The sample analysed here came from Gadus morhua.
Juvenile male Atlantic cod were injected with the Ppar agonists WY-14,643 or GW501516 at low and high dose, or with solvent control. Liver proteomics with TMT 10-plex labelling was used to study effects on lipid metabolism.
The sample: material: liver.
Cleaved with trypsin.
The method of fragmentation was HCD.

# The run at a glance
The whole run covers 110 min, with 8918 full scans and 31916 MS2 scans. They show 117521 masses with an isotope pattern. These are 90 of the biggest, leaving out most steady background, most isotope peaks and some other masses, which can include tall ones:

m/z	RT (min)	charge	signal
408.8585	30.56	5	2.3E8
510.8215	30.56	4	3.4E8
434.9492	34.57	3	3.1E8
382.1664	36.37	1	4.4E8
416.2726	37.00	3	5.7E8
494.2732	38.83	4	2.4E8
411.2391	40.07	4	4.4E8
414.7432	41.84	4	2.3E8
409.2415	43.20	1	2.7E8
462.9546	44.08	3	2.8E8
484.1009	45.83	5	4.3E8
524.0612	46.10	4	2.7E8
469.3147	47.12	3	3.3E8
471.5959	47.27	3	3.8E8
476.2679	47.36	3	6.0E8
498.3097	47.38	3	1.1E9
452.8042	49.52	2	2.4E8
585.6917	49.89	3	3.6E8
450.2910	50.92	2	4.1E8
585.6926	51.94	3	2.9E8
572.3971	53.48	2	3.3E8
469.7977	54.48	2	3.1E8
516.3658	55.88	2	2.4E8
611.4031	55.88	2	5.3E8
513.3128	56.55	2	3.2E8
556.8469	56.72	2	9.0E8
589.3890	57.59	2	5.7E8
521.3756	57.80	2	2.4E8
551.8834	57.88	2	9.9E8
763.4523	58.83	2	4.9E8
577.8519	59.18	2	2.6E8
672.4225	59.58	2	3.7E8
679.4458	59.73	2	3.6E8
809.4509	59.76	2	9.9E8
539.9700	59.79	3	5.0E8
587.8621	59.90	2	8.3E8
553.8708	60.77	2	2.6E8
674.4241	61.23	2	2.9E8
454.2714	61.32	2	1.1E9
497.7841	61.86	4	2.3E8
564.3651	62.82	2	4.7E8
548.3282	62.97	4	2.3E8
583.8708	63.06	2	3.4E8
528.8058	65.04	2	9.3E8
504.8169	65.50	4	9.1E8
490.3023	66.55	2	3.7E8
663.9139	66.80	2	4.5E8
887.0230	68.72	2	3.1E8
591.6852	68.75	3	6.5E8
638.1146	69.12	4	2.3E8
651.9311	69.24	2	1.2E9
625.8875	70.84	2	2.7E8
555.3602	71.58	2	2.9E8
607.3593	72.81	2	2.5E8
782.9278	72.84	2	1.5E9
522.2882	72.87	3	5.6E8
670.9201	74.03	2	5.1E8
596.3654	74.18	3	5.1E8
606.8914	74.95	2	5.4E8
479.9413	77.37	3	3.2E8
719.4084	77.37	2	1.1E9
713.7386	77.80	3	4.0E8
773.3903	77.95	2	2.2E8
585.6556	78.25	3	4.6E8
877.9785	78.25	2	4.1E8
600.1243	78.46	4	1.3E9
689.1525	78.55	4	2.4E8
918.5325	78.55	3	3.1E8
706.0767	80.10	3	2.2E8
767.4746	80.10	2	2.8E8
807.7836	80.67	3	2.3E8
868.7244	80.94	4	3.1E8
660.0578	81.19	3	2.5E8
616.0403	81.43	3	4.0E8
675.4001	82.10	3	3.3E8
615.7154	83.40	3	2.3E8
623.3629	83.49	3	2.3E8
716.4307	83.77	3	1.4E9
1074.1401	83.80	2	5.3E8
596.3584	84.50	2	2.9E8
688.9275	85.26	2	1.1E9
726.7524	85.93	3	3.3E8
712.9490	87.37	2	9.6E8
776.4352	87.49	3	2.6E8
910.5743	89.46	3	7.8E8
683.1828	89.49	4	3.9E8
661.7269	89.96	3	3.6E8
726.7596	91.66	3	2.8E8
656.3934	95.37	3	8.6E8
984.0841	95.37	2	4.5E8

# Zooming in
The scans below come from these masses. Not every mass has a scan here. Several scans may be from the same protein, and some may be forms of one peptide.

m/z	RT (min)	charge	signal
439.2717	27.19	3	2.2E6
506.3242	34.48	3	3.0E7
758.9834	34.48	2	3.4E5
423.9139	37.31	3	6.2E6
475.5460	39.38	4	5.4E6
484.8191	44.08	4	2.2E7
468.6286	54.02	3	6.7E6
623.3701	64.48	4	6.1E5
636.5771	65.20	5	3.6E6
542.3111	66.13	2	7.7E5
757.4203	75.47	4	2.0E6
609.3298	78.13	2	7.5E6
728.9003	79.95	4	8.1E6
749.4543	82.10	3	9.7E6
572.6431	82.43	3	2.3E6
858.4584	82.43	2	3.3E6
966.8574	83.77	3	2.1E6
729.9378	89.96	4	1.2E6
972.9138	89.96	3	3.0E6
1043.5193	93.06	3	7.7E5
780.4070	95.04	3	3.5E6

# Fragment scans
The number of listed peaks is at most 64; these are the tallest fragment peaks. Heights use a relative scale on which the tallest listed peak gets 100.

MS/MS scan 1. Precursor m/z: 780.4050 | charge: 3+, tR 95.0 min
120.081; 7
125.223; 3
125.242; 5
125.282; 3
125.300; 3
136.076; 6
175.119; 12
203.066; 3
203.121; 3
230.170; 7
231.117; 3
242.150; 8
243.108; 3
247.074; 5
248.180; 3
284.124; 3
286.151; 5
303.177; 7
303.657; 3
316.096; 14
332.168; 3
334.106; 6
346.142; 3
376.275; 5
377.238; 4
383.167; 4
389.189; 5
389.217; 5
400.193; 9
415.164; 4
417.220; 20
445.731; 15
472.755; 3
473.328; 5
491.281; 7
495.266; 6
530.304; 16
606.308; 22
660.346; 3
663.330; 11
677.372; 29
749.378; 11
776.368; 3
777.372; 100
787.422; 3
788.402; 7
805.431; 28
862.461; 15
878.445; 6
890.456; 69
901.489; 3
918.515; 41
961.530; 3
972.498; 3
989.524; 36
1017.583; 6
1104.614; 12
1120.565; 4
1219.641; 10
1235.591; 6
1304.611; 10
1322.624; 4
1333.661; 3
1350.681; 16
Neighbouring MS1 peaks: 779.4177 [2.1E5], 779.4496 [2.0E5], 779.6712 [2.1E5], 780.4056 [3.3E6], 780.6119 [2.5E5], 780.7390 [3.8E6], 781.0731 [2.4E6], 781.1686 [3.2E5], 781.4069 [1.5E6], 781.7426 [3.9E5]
Possible peptides:
1. [+229.1629]-FNDGNLVMDSVLQFLNQR [99%]
Protein: Mesoderm specific transcript (mest, A0A8C4ZED6)
Matched peaks:
120.081 → Imm-F
175.119 → y(1)+
203.066 → internal DS
203.121 → internal VM-CO
230.170 → tag ion
231.117 → internal VM
242.150 → internal LQ
243.108 → internal NQ
247.074 → internal MD
286.151 → y(2)-NH3+
303.177 → y(2)+
316.096 → internal MDS-H2O
334.106 → internal MDS
346.142 → internal VMD
377.238 → b(1)+
389.217 → internal LQF
400.193 → y(3)-NH3+
417.220 → y(3)+
491.281 → b(2)+
530.304 → y(4)+
606.308 → b(3)+
660.346 → y(5)-NH3+
663.330 → b(4)+
677.372 → y(5)+
749.378 → a(5)+
777.372 → b(5)+
788.402 → y(6)-NH3+
805.431 → y(6)+
862.461 → a(6)+
890.456 → b(6)+
901.489 → y(7)-NH3+
918.515 → y(7)+
961.530 → a(7)+
972.498 → b(7)-NH3+
989.524 → b(7)+
1017.583 → y(8)+
1104.614 → y(9)+
1120.565 → b(8)+
1219.641 → y(10)+
1235.591 → b(9)+
1304.611 → b(10)-H2O+
1322.624 → b(10)+
1333.661 → y(11)-NH3+
1350.681 → y(11)+

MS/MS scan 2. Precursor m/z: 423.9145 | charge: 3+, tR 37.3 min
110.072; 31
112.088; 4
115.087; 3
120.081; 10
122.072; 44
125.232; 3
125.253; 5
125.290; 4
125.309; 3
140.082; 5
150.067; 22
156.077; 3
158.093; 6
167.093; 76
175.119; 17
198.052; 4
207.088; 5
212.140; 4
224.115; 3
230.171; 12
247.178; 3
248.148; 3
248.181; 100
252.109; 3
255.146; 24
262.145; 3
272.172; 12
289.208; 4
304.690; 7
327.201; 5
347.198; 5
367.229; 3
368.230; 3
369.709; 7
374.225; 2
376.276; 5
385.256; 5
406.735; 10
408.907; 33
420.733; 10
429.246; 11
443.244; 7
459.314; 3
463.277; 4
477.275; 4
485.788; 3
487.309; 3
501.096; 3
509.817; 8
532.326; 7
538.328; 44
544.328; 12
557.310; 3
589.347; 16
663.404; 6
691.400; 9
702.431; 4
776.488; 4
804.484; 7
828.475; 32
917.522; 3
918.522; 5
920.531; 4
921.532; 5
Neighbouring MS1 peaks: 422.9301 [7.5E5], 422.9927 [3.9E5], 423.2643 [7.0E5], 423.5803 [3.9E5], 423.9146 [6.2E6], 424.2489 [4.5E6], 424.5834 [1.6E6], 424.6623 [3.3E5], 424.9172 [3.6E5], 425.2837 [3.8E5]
Possible peptides:
1. [+229.1629]-H[+57.0215]GSLGFLPR [60%]
2. anything else [40%]
Protein: Large ribosomal subunit protein uL3 (rpl3, A0A8C5CP99), if the peptide is right
Matched peaks:
110.072 → Imm-H
112.088 → Imm-R-NH3
120.081 → Imm-F
158.093 → y(1)-NH3+
175.119 → y(1)+
230.171 → tag ion
255.146 → y(2)-NH3+
272.172 → y(2)+
368.230 → y(3)-NH3+
369.709 → b(5)++
385.256 → y(3)+
443.244 → b(6)++
532.326 → y(4)+
589.347 → y(5)+
702.431 → y(6)+
828.475 → y(8)-H2O+

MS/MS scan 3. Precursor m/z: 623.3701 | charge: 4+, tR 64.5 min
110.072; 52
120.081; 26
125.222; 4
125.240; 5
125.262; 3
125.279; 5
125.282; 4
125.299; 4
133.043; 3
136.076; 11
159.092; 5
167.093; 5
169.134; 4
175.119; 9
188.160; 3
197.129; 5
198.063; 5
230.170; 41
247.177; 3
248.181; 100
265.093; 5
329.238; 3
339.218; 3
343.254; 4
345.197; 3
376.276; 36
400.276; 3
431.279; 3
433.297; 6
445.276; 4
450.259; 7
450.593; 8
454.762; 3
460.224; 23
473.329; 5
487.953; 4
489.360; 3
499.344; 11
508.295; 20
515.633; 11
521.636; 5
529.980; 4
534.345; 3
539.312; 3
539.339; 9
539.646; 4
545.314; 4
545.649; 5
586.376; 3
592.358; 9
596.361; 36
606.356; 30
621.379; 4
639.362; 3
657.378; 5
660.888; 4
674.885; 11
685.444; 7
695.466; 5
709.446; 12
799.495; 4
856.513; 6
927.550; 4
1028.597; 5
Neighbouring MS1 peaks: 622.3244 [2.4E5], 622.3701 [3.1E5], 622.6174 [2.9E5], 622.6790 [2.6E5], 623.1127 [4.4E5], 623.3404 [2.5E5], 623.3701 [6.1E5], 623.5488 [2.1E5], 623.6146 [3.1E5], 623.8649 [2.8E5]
Possible peptides:
1. [+229.1629]-DDPTK[+229.1629]PVHLTAFLGYK[+229.1629] at M+1 [90%]
Protein: Large ribosomal subunit protein uL3 (rpl3, A0A8C5CP99)
Matched peaks:
110.072 → Imm-H
120.081 → Imm-F
136.076 → Imm-Y
169.134 → internal PV-CO
197.129 → internal PV
230.170 → tag ion
345.197 → b(1)+
376.276 → y(1)+
450.259 → b(8)+++
450.593 → b(8)+++ iso1
460.224 → b(2)+
487.953 → b(9)+++
508.295 → b(5)++
521.636 → b(10)+++
539.339 → y(2)+
545.314 → b(11)+++
545.649 → b(11)+++ iso1
596.361 → y(3)+
606.356 → b(7)++
674.885 → b(8)++
709.446 → y(4)+
856.513 → y(5)+
927.550 → y(6)+
1028.597 → y(7)+

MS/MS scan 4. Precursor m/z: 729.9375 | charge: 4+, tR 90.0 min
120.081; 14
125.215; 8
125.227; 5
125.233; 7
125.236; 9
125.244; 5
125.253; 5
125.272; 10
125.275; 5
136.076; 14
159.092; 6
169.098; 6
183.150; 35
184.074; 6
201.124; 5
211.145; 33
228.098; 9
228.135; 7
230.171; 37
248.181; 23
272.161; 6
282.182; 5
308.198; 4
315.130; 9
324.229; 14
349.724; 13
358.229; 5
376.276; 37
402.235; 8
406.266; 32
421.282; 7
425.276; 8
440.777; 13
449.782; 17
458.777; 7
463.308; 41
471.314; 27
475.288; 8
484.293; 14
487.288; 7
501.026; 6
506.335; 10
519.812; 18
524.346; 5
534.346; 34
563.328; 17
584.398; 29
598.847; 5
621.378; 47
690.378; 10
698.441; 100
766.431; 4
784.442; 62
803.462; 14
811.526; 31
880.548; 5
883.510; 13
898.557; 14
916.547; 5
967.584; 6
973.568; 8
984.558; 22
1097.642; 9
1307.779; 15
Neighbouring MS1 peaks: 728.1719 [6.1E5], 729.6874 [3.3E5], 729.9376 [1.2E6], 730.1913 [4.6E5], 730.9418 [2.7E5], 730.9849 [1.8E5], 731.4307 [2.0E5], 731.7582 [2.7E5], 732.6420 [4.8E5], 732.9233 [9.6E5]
Possible peptides:
1. [+229.1629]-GAILNISSASALAPIPLLTVYSASK[+229.1629] at M+1 [99%]
Protein: Uncharacterized protein (hsd17b12b, A0A8C5CPP9)
Matched peaks:
136.076 → Imm-Y
169.098 → internal AP
183.150 → internal PI-CO
201.124 → internal IS
211.145 → internal PI
228.135 → internal LN
230.171 → tag ion
272.161 → internal SAL
282.182 → internal LAP
308.198 → internal PIP
324.229 → internal IPL
358.229 → b(2)+
376.276 → y(1)+
421.282 → internal PIPL
425.276 → internal PLLT
463.308 → y(2)+
471.314 → b(3)+
524.346 → internal PLLTV
534.346 → y(3)+
584.398 → b(4)+
621.378 → y(4)+
698.441 → b(5)+
766.431 → y(5)-H2O+
784.442 → y(5)+
811.526 → b(6)+
880.548 → b(7)-H2O+
883.510 → y(6)+
898.557 → b(7)+
967.584 → b(8)-H2O+
984.558 → y(7)+
1097.642 → y(8)+
1307.779 → y(10)+

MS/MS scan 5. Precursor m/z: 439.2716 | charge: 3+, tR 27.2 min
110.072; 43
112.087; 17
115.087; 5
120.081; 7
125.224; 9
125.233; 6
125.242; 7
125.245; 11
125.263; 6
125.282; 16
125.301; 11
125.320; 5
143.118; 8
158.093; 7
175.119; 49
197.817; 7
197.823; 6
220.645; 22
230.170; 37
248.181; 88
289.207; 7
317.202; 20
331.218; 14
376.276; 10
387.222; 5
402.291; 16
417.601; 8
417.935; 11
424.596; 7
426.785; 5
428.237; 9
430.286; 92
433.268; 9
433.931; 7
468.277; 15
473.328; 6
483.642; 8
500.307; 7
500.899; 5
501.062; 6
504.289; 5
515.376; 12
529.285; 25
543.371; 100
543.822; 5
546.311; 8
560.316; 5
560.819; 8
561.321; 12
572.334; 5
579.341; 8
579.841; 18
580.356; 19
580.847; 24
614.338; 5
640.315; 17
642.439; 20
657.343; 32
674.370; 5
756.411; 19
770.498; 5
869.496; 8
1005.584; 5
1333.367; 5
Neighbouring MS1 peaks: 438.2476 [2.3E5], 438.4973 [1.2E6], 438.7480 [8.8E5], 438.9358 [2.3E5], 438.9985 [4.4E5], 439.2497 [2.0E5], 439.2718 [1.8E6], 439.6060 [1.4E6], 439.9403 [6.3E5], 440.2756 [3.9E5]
Possible peptides:
1. [+229.1629]-SLLVQTNRR [99%]
Protein: Large ribosomal subunit protein uL3 (rpl3, A0A8C5CP99)
Matched peaks:
112.087 → Imm-R-NH3
158.093 → y(1)-NH3+
175.119 → y(1)+
230.170 → tag ion
289.207 → a(1)+
317.202 → b(1)+
331.218 → y(2)+
387.222 → y(6)++
402.291 → a(2)+
428.237 → y(3)-NH3+
430.286 → b(2)+
433.268 → precursor-H2O+++
500.307 → y(8)++
515.376 → a(3)+
529.285 → y(4)-NH3+
543.371 → b(3)+
546.311 → y(4)+
642.439 → b(4)+
657.343 → y(5)-NH3+
674.370 → y(5)+
756.411 → y(6)-NH3+
770.498 → b(5)+
869.496 → y(7)-NH3+

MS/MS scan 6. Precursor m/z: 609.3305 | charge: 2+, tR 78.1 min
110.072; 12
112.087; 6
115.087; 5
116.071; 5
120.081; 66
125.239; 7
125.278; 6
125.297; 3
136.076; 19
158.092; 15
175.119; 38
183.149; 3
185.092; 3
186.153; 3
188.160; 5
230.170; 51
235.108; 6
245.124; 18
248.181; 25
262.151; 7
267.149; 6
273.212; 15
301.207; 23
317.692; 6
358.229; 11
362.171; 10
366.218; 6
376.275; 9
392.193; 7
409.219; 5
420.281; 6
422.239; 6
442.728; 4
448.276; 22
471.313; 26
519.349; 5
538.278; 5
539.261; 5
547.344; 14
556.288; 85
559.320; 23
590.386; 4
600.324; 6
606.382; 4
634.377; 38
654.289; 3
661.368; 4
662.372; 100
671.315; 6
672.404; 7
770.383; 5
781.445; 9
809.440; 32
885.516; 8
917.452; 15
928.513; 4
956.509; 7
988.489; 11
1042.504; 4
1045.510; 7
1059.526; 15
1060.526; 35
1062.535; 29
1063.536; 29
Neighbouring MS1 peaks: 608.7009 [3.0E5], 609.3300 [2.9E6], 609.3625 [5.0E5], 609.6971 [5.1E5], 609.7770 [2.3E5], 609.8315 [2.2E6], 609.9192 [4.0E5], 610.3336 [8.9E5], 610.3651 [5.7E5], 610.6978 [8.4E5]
Possible peptides:
1. [+229.1629]-AFVDFFSR [99%]
Protein: Uncharacterized protein (hsd17b12b, A0A8C5CPP9)
Matched peaks:
112.087 → Imm-R-NH3
120.081 → Imm-F
158.092 → y(1)-NH3+
175.119 → y(1)+
230.170 → tag ion
235.108 → internal FS
245.124 → y(2)-NH3+
262.151 → y(2)+
273.212 → a(1)+
301.207 → b(1)+
362.171 → internal FVD
392.193 → y(3)-NH3+
409.219 → y(3)+
420.281 → a(2)+
448.276 → b(2)+
519.349 → a(3)+
538.278 → y(4)-H2O+
539.261 → y(4)-NH3+
547.344 → b(3)+
556.288 → y(4)+
600.324 → precursor-H2O++
634.377 → a(4)+
654.289 → y(5)-NH3+
662.372 → b(4)+
671.315 → y(5)+
770.383 → y(6)+
781.445 → a(5)+
809.440 → b(5)+
917.452 → y(7)+
928.513 → a(6)+
956.509 → b(6)+

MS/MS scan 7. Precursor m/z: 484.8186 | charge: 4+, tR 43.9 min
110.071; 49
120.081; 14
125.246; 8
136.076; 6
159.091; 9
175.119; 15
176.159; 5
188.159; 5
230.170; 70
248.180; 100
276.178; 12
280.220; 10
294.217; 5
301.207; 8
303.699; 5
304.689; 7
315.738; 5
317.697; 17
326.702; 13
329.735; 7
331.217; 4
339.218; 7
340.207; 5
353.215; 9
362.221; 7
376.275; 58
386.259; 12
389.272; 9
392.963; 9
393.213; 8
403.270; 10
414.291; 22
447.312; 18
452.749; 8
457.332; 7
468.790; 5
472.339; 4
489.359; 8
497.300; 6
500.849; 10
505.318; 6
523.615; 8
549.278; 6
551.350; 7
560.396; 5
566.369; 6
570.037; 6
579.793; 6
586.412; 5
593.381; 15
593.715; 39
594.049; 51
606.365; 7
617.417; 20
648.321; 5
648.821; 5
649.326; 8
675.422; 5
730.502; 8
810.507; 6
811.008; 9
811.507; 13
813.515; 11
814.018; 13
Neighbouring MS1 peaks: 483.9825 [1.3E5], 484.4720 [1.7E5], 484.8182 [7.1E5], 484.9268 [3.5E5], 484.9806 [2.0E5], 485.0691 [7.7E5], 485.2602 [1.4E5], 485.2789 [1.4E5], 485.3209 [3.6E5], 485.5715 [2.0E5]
Possible peptides:
1. [+229.1629]-K[+229.1629]AFMGPLK[+229.1629]K[+229.1629] [99%]
Protein: Large ribosomal subunit protein uL3 (rpl3, A0A8C5CP99)
Matched peaks:
120.081 → Imm-F
230.170 → tag ion
294.217 → b(1)++
329.735 → b(2)++
376.275 → y(1)+
403.270 → b(3)++
468.790 → b(4)++
472.339 → y(4)++
497.300 → b(5)++
500.849 → y(5)++
566.369 → y(6)++
675.422 → y(8)++

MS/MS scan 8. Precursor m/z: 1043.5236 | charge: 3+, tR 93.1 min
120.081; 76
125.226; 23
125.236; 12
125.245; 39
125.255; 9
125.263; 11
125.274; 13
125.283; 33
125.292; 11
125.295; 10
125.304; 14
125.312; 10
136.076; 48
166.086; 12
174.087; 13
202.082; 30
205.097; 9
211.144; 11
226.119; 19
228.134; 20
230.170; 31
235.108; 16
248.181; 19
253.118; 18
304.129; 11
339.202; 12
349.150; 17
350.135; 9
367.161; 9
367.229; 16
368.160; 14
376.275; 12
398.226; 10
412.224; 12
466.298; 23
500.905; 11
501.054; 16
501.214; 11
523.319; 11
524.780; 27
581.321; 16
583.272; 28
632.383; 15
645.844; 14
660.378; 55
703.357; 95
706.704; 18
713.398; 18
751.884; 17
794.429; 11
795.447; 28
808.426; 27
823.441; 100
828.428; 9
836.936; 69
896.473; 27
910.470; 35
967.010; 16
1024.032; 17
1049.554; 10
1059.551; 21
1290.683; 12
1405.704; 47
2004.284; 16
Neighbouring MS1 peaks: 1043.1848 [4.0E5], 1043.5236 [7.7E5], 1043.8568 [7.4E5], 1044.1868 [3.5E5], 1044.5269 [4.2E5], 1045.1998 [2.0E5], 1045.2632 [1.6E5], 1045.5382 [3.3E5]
Possible peptides:
1. [+229.1629]-HVGHYPQLEDPLGFLNAYYGFINSF at M+1 [99%]
Protein: Mesoderm specific transcript (mest, A0A8C4ZED6)
Matched peaks:
120.081 → Imm-F
136.076 → Imm-Y
166.086 → y(1)+
174.087 → internal NS-CO
202.082 → internal NS
205.097 → internal GF
211.144 → internal PL
226.119 → internal PQ
228.134 → internal LN
230.170 → tag ion
235.108 → y(2)-H2O+
253.118 → y(2)+
339.202 → internal PQL
349.150 → y(3)-H2O+
350.135 → y(3)-NH3+
367.161 → y(3)+
367.229 → b(1)+
368.160 → internal YGF
412.224 → b(5)++
466.298 → b(2)+
523.319 → b(3)+
524.780 → b(7)++
581.321 → b(8)++
583.272 → internal PQLED
632.383 → a(4)+
645.844 → b(9)++
660.378 → b(4)+
703.357 → b(10)++
751.884 → b(11)++
795.447 → a(5)+
808.426 → b(12)++
823.441 → b(5)+
828.428 → b(13)-NH3++
836.936 → b(13)++
910.470 → b(14)++
967.010 → b(15)++
1024.032 → b(16)++
1059.551 → b(17)++
1290.683 → b(9)+
1405.704 → b(10)+

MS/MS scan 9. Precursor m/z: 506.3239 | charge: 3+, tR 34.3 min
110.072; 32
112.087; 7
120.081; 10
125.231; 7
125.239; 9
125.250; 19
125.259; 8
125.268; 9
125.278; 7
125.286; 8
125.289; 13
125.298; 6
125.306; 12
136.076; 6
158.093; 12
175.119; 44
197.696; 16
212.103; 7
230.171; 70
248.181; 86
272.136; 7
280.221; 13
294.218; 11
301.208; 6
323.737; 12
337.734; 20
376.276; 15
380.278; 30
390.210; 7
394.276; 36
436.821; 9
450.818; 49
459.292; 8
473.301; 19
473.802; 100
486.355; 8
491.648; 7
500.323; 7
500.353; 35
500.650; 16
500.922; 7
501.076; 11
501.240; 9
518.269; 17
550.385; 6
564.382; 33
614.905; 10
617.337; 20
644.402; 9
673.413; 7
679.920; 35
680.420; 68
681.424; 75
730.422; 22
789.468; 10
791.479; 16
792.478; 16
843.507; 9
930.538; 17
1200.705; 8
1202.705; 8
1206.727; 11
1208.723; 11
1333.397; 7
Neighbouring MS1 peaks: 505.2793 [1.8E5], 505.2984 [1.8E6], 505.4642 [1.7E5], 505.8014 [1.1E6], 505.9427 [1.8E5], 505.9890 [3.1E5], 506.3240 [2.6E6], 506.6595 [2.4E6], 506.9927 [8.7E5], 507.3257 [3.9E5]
Possible peptides:
1. [+229.1629]-K[+229.1629]SLLVQTNR [99%]
Protein: Large ribosomal subunit protein uL3 (rpl3, A0A8C5CP99)
Matched peaks:
112.087 → Imm-R-NH3
158.093 → y(1)-NH3+
175.119 → y(1)+
230.171 → tag ion
272.136 → y(2)-NH3+
294.218 → b(1)++
337.734 → b(2)++
390.210 → y(3)+
394.276 → b(3)++
450.818 → b(4)++
500.323 → precursor-H2O+++
500.353 → b(5)++
500.650 → precursor-NH3+++
501.240 → y(4)-NH3+
518.269 → y(4)+
564.382 → b(6)++
614.905 → b(7)++
617.337 → y(5)+
730.422 → y(6)+
843.507 → y(7)+
930.538 → y(8)+

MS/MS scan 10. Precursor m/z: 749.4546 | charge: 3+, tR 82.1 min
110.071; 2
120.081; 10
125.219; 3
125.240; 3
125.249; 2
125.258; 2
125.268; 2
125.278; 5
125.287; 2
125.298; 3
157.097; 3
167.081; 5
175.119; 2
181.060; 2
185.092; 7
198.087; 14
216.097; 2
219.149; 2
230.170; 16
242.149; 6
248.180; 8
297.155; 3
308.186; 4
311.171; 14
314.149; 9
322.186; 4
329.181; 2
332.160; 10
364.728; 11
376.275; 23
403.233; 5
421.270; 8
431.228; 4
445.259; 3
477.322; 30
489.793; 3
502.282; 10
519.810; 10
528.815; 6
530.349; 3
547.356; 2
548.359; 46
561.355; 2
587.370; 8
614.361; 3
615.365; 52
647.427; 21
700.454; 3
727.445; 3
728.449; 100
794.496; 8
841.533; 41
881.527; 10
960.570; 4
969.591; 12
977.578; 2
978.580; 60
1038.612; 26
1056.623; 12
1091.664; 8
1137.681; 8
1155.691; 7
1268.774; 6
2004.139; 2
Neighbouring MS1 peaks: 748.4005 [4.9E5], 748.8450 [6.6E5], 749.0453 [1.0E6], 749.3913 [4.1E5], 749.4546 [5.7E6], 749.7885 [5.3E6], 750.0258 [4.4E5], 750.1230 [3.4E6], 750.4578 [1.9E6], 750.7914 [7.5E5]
Possible peptides:
1. [+229.1629]-SQGIIIQSVLPSFVATK[+229.1629] [99%]
Protein: Uncharacterized protein (hsd17b12b, A0A8C5CPP9)
Matched peaks:
120.081 → Imm-F
157.097 → internal PS-CO
167.081 → internal PS-H2O
185.092 → internal PS
198.087 → internal QS-H2O
216.097 → internal QS
230.170 → tag ion
242.149 → internal IQ
311.171 → internal IQS-H2O
314.149 → internal PSF-H2O
329.181 → internal IQS
332.160 → internal PSF
376.275 → y(1)+
431.228 → internal PSFV
445.259 → b(2)+
477.322 → y(2)+
489.793 → y(7)++
502.282 → b(3)+
530.349 → y(3)-H2O+
548.359 → y(3)+
587.370 → a(4)+
615.365 → b(4)+
647.427 → y(4)+
700.454 → a(5)+
728.449 → b(5)+
794.496 → y(5)+
841.533 → b(6)+
881.527 → y(6)+
960.570 → y(7)-H2O+
969.591 → b(7)+
978.580 → y(7)+
1038.612 → b(8)-H2O+
1056.623 → b(8)+
1091.664 → y(8)+
1137.681 → b(9)-H2O+
1155.691 → b(9)+
1268.774 → b(10)+

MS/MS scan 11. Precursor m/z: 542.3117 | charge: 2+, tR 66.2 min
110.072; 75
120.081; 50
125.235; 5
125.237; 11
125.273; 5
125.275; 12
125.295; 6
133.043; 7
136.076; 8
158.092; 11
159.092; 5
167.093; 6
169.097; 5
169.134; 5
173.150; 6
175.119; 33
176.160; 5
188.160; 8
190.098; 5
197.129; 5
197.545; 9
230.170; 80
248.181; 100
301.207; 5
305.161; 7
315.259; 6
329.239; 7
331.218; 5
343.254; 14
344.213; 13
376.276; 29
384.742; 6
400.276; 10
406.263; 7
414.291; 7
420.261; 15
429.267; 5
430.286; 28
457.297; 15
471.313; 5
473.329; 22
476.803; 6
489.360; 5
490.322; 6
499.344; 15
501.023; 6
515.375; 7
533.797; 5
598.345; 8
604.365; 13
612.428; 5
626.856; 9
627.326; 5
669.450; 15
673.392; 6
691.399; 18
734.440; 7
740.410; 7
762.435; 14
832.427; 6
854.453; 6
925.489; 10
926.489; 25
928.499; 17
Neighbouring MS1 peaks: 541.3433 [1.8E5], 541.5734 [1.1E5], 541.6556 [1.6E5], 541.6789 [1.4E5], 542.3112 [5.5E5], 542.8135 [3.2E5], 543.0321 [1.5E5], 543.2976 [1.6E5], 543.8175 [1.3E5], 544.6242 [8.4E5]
Possible peptides:
1. [+229.1629]-NLFSAFR [85%]
2. anything else [15%]
Protein: Atlastin 3 (A0A8C5B2P6)
Matched peaks:
120.081 → Imm-F
158.092 → y(1)-NH3+
175.119 → y(1)+
230.170 → tag ion
305.161 → y(2)-NH3+
344.213 → b(1)+
457.297 → b(2)+
533.797 → precursor-NH3++
604.365 → b(3)+
627.326 → y(5)+
673.392 → b(4)-H2O+
691.399 → b(4)+
734.440 → a(5)+
740.410 → y(6)+
762.435 → b(5)+

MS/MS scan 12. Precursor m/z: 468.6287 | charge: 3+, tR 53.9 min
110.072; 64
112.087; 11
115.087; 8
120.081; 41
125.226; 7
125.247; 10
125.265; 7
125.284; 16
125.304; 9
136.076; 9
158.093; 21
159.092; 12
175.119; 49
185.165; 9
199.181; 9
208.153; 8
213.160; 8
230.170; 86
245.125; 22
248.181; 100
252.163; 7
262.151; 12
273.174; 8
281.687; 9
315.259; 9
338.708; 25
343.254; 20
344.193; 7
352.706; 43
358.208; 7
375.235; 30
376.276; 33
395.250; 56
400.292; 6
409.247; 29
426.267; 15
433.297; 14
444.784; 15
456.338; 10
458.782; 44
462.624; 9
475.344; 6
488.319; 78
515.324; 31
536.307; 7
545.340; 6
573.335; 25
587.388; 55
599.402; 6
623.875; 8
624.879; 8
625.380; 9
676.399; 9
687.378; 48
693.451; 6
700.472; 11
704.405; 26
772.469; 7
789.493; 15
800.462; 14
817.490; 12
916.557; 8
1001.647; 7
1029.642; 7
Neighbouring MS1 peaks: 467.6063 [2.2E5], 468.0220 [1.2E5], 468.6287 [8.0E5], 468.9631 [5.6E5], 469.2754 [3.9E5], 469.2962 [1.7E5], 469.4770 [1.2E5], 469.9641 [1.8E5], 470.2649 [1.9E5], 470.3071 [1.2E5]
Possible peptides:
1. [+229.1629]-RGFNIVLISR [99%]
Protein: Uncharacterized protein (hsd17b12b, A0A8C5CPP9)
Matched peaks:
112.087 → Imm-R-NH3
120.081 → Imm-F
158.093 → y(1)-NH3+
175.119 → y(1)+
185.165 → internal IV-CO
213.160 → internal IV
230.170 → tag ion
245.125 → y(2)-NH3+
262.151 → y(2)+
344.193 → b(4)-NH3++
352.706 → b(4)++
358.208 → y(3)-NH3+
375.235 → y(3)+
409.247 → b(5)++
426.267 → b(2)-NH3+
458.782 → b(6)++
462.624 → precursor-H2O+++
488.319 → y(4)+
515.324 → b(7)++
573.335 → b(3)-NH3+
587.388 → y(5)+
687.378 → b(4)-NH3+
700.472 → y(6)+
704.405 → b(4)+
789.493 → a(5)+
800.462 → b(5)-NH3+
817.490 → b(5)+
916.557 → b(6)+
1001.647 → a(7)+
1029.642 → b(7)+

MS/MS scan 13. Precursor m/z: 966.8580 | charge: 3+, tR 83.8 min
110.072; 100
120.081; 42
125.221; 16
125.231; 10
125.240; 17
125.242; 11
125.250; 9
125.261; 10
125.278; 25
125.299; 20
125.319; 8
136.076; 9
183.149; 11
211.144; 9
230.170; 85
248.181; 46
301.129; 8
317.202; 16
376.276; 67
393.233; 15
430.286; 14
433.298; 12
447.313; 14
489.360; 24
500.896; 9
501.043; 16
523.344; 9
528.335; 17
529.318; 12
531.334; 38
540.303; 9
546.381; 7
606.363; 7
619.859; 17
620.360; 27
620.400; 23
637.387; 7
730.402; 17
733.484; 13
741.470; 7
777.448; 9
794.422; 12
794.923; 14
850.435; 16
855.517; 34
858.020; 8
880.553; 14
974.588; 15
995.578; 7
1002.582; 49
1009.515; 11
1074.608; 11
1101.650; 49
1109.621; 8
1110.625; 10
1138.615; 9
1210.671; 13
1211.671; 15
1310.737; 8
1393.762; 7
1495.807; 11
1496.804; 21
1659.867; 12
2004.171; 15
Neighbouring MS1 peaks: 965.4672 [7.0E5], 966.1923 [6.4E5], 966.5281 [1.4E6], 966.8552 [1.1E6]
Possible peptides:
1. [+229.1629]-SITPLGGFVHYGEVTN[+0.9840]DFLMLK[+229.1629] at M+1 [75%]
2. [+229.1629]-SITPLGGFVHYGEVTNDFLMLK[+229.1629] at M+2 [15%]
Protein: Large ribosomal subunit protein uL3 (rpl3, A0A8C5CP99)
Matched peaks for the first candidate:
110.072 → Imm-H
120.081 → Imm-F
136.076 → Imm-Y
183.149 → internal PL-CO
211.144 → internal PL
230.170 → tag ion
301.129 → internal HY
317.202 → b(1)+
376.276 → y(1)+
430.286 → b(2)+
489.360 → y(2)+
531.334 → b(3)+
619.859 → b(10)++
620.360 → b(10)++ iso1
620.400 → y(3)+
733.484 → y(4)+
741.470 → b(5)+
794.422 → b(13)++
794.923 → b(13)++ iso1
855.517 → b(7)+
880.553 → y(5)+
974.588 → a(8)+
995.578 → y(6)+
1002.582 → b(8)+
1009.515 → b(17)++
1101.650 → b(9)+

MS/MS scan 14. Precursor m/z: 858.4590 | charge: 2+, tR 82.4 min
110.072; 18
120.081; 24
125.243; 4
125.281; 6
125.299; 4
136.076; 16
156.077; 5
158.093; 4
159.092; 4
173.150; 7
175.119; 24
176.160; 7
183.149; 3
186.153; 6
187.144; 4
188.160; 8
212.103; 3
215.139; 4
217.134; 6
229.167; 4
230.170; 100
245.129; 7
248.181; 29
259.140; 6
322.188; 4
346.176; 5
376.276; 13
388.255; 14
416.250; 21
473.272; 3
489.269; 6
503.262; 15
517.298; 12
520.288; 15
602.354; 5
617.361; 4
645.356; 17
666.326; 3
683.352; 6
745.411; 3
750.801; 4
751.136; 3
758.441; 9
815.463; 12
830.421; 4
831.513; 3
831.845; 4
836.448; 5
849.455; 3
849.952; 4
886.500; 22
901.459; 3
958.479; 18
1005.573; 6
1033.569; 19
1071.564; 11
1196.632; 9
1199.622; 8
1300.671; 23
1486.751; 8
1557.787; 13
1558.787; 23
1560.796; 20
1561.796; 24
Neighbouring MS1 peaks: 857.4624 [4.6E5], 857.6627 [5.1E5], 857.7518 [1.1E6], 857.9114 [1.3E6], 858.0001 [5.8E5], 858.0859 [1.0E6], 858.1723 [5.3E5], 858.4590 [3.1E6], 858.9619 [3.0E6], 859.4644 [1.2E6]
Possible peptides:
1. [+229.1629]-WTQLGAFYPFTR [99%]
Protein: Alpha glucosidase 2 (A0A8C5A957)
Matched peaks:
120.081 → Imm-F
136.076 → Imm-Y
158.093 → y(1)-NH3+
159.092 → Imm-W
175.119 → y(1)+
217.134 → internal PF-CO
230.170 → tag ion
245.129 → internal PF
259.140 → y(2)-NH3+
346.176 → internal PFT
388.255 → a(1)+
416.250 → b(1)+
503.262 → y(4)-NH3+
517.298 → b(2)+
520.288 → y(4)+
617.361 → a(3)+
645.356 → b(3)+
666.326 → y(5)-NH3+
683.352 → y(5)+
758.441 → b(4)+
815.463 → b(5)+
830.421 → y(6)+
849.455 → precursor-H2O++
849.952 → precursor-NH3++
886.500 → b(6)+
901.459 → y(7)+
958.479 → y(8)+
1005.573 → a(7)+
1033.569 → b(7)+
1071.564 → y(9)+
1196.632 → b(8)+
1199.622 → y(10)+
1300.671 → y(11)+

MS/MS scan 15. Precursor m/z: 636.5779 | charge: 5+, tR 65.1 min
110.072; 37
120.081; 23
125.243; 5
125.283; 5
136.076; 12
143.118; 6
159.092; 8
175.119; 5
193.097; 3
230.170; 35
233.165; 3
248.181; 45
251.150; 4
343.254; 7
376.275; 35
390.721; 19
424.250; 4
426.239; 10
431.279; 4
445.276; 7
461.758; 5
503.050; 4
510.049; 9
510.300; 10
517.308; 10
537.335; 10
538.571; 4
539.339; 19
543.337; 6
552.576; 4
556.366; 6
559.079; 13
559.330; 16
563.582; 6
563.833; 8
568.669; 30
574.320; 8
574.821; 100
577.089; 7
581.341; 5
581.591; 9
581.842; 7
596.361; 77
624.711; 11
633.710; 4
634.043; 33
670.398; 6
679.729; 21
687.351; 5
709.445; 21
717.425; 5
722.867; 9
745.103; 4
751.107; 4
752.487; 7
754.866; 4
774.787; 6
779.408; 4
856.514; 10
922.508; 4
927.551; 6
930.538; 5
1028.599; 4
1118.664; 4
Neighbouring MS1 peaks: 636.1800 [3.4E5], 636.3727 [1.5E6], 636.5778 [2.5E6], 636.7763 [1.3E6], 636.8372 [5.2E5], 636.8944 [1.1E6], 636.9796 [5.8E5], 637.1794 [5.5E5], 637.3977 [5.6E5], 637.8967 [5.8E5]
Possible peptides:
1. [+229.1629]-SFPK[+229.1629]DDPTK[+229.1629]PVHLTAFLGYK[+229.1629] at M+1 [99%]
Protein: Large ribosomal subunit protein uL3 (rpl3, A0A8C5CP99)
Matched peaks:
110.072 → Imm-H
120.081 → Imm-F
136.076 → Imm-Y
230.170 → tag ion
251.150 → internal HL
376.275 → y(1)+
517.308 → b(5)++
539.339 → y(2)+
556.366 → internal PTK[+229.1629]
568.669 → b(9)+++
574.821 → b(6)++
596.361 → y(3)+
634.043 → b(11)+++
679.729 → b(12)+++
709.445 → y(4)+
717.425 → b(13)+++
751.107 → b(14)+++
752.487 → internal PTK[+229.1629]PV
774.787 → b(15)+++
856.514 → y(5)+
927.551 → y(6)+
1028.599 → y(7)+

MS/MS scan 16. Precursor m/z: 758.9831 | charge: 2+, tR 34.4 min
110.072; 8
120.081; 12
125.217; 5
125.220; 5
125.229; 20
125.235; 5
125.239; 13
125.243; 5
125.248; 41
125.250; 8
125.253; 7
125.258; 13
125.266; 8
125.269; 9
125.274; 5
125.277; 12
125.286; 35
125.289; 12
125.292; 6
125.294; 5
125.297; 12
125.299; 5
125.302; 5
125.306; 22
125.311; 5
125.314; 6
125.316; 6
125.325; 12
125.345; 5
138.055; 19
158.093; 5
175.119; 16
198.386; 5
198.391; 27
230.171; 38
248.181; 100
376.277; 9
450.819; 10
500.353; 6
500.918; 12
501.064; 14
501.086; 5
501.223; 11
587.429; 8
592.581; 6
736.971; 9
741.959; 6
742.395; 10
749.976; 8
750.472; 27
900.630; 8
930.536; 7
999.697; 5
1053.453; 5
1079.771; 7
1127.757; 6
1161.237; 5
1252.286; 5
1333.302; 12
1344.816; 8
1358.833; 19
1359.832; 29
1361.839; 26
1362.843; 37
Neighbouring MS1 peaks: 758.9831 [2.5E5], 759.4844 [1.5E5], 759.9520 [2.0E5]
The same neutral mass as scan 9, at another charge and at about the same time. The peaks in common include scan 9's b(4)++, b(5)++, y(1)+ and y(8)+.
Possible peptides:
1. [+229.1629]-K[+229.1629]SLLVQTNR [90%]
Protein: Large ribosomal subunit protein uL3 (rpl3, A0A8C5CP99)
Matched peaks:
158.093 → y(1)-NH3+
175.119 → y(1)+
230.171 → tag ion
450.819 → b(4)++
500.353 → b(5)++
587.429 → b(1)+
749.976 → precursor-H2O++
750.472 → precursor-NH3++
900.630 → b(4)+
930.536 → y(8)+
999.697 → b(5)+
1127.757 → b(6)+

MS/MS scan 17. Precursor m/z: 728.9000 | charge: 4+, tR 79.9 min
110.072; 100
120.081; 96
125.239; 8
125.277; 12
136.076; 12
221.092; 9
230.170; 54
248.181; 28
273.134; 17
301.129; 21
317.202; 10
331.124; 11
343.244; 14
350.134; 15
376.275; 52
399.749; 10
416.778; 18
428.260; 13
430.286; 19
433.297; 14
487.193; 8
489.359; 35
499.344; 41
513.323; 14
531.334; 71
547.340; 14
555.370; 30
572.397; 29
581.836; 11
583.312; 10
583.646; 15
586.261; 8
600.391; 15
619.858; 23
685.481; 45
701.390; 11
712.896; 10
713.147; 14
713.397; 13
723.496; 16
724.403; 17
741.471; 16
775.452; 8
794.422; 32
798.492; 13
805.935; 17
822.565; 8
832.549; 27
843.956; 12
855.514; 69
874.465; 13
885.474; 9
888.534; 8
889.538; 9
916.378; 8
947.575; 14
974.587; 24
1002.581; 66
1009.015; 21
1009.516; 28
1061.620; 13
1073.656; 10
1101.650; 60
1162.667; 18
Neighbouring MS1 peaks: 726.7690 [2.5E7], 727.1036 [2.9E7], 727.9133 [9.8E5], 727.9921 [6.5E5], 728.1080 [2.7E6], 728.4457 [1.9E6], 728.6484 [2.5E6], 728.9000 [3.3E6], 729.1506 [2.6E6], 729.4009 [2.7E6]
Possible peptides:
1. [+229.1629]-SITPLGGFVHYGEVTNDFLM[+15.9949]LK[+229.1629] [99%]
Protein: Large ribosomal subunit protein uL3 (rpl3, A0A8C5CP99)
Matched peaks:
110.072 → Imm-H
120.081 → Imm-F
136.076 → Imm-Y
221.092 → internal YG
230.170 → tag ion
273.134 → internal HY-CO
301.129 → internal HY
317.202 → b(1)+
331.124 → internal TND
350.134 → internal YGE
376.275 → y(1)+
430.286 → b(2)+
487.193 → internal HYGE
489.359 → y(2)+
513.323 → b(3)-H2O+
531.334 → b(3)+
572.397 → y(3)-CH4SO+
619.858 → b(10)++
685.481 → y(4)-CH4SO+
701.390 → b(11)++
712.896 → precursor-CH4SO++++
713.147 → precursor-CH4SO++++ iso1
713.397 → precursor-CH4SO++++ iso2
741.471 → b(5)+
794.422 → b(13)++
798.492 → b(6)+
832.549 → y(5)-CH4SO+
843.956 → b(14)++
855.514 → b(7)+
885.474 → b(15)-H2O++
947.575 → y(6)-CH4SO+
974.587 → a(8)+
1002.581 → b(8)+
1009.015 → b(17)++
1009.516 → b(17)++ iso1
1061.620 → y(7)-CH4SO+
1073.656 → a(9)+
1101.650 → b(9)+
1162.667 → y(8)-CH4SO+

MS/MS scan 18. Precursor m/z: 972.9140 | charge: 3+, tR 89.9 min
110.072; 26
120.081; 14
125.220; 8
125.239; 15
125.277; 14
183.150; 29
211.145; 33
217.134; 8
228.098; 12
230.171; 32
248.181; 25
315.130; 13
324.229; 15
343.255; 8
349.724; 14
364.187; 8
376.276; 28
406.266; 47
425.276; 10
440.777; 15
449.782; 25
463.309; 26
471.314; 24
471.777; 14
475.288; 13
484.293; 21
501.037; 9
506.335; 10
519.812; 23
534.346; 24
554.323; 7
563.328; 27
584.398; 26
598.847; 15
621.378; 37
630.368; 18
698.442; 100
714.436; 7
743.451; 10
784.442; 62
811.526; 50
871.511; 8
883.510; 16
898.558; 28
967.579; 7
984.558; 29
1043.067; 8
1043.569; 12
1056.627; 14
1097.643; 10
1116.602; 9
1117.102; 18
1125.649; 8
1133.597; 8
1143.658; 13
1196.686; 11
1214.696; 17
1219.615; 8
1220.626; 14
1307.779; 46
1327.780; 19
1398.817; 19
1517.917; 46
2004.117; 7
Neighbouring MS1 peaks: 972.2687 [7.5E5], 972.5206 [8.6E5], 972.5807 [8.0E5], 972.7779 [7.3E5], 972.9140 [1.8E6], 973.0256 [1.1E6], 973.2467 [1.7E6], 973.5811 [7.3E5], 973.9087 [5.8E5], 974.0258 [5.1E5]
Possible peptides:
1. [+229.1629]-GAILNISSASALAPIPLLTVYSASK[+229.1629] at M+1 [99%]
Protein: Uncharacterized protein (hsd17b12b, A0A8C5CPP9)
Matched peaks:
183.150 → internal PI-CO
211.145 → internal PI
230.171 → tag ion
324.229 → internal IPL
364.187 → internal TVY
376.276 → y(1)+
425.276 → internal PLLT
463.309 → y(2)+
471.314 → b(3)+
534.346 → y(3)+
584.398 → b(4)+
621.378 → y(4)+
698.442 → b(5)+
784.442 → y(5)+
811.526 → b(6)+
883.510 → y(6)+
898.558 → b(7)+
967.579 → b(8)-H2O+
984.558 → y(7)+
1056.627 → b(9)+
1097.643 → y(8)+
1125.649 → b(10)-H2O+
1143.658 → b(10)+
1196.686 → b(11)-H2O+
1214.696 → b(11)+
1307.779 → y(10)+
1327.780 → b(12)+
1398.817 → b(13)+
1517.917 → y(12)+

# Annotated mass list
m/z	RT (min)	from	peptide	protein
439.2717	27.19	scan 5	[+229.1629]-SLLVQTNRR	rpl3
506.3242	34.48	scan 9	[+229.1629]-K[+229.1629]SLLVQTNR	rpl3
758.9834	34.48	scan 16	[+229.1629]-K[+229.1629]SLLVQTNR	rpl3
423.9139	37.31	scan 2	[+229.1629]-H[+57.0215]GSLGFLPR (uncertain)	rpl3, if the peptide is right
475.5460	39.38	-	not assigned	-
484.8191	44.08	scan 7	[+229.1629]-K[+229.1629]AFMGPLK[+229.1629]K[+229.1629]	rpl3
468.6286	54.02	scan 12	[+229.1629]-RGFNIVLISR	hsd17b12b
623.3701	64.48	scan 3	[+229.1629]-DDPTK[+229.1629]PVHLTAFLGYK[+229.1629] at M+1	rpl3
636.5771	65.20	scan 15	[+229.1629]-SFPK[+229.1629]DDPTK[+229.1629]PVHLTAFLGYK[+229.1629] at M+1	rpl3
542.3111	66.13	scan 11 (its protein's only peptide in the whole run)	[+229.1629]-NLFSAFR	Atlastin 3 (A0A8C5B2P6) (rests on one peptide)
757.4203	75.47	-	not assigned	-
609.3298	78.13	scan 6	[+229.1629]-AFVDFFSR	hsd17b12b
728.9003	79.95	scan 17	[+229.1629]-SITPLGGFVHYGEVTNDFLM[+15.9949]LK[+229.1629]	rpl3
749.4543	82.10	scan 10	[+229.1629]-SQGIIIQSVLPSFVATK[+229.1629]	hsd17b12b
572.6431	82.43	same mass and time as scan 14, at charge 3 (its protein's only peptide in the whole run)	[+229.1629]-WTQLGAFYPFTR	Alpha glucosidase 2 (A0A8C5A957) (rests on one peptide)
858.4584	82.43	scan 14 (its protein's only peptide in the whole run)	[+229.1629]-WTQLGAFYPFTR	Alpha glucosidase 2 (A0A8C5A957) (rests on one peptide)
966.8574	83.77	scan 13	[+229.1629]-SITPLGGFVHYGEVTN[+0.9840]DFLMLK[+229.1629] at M+1 (uncertain)	rpl3
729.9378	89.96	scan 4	[+229.1629]-GAILNISSASALAPIPLLTVYSASK[+229.1629] at M+1	hsd17b12b
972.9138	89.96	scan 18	[+229.1629]-GAILNISSASALAPIPLLTVYSASK[+229.1629] at M+1	hsd17b12b
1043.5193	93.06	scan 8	[+229.1629]-HVGHYPQLEDPLGFLNAYYGFINSF at M+1	mest
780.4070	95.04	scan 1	[+229.1629]-FNDGNLVMDSVLQFLNQR	mest

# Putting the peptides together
- Scans 1 and 8: 2 peptides of Mesoderm specific transcript (mest, A0A8C4ZED6). These scans cover residues 239-256 and 309-333 of its 333 residues.
- Scans 3, 5, 7, 9, 13, 15, 16 and 17: 6 peptides of Large ribosomal subunit protein uL3 (rpl3, A0A8C5CP99). These scans cover residues 48-67, 330-351, 366-375 and 403-411 of its 420 residues. Scan 2 may belong here too.
- Scans 4, 6, 10, 12 and 18: 4 peptides of Uncharacterized protein (hsd17b12b, A0A8C5CPP9). These scans cover residues 82-91, 191-223 and 231-247 of its 322 residues.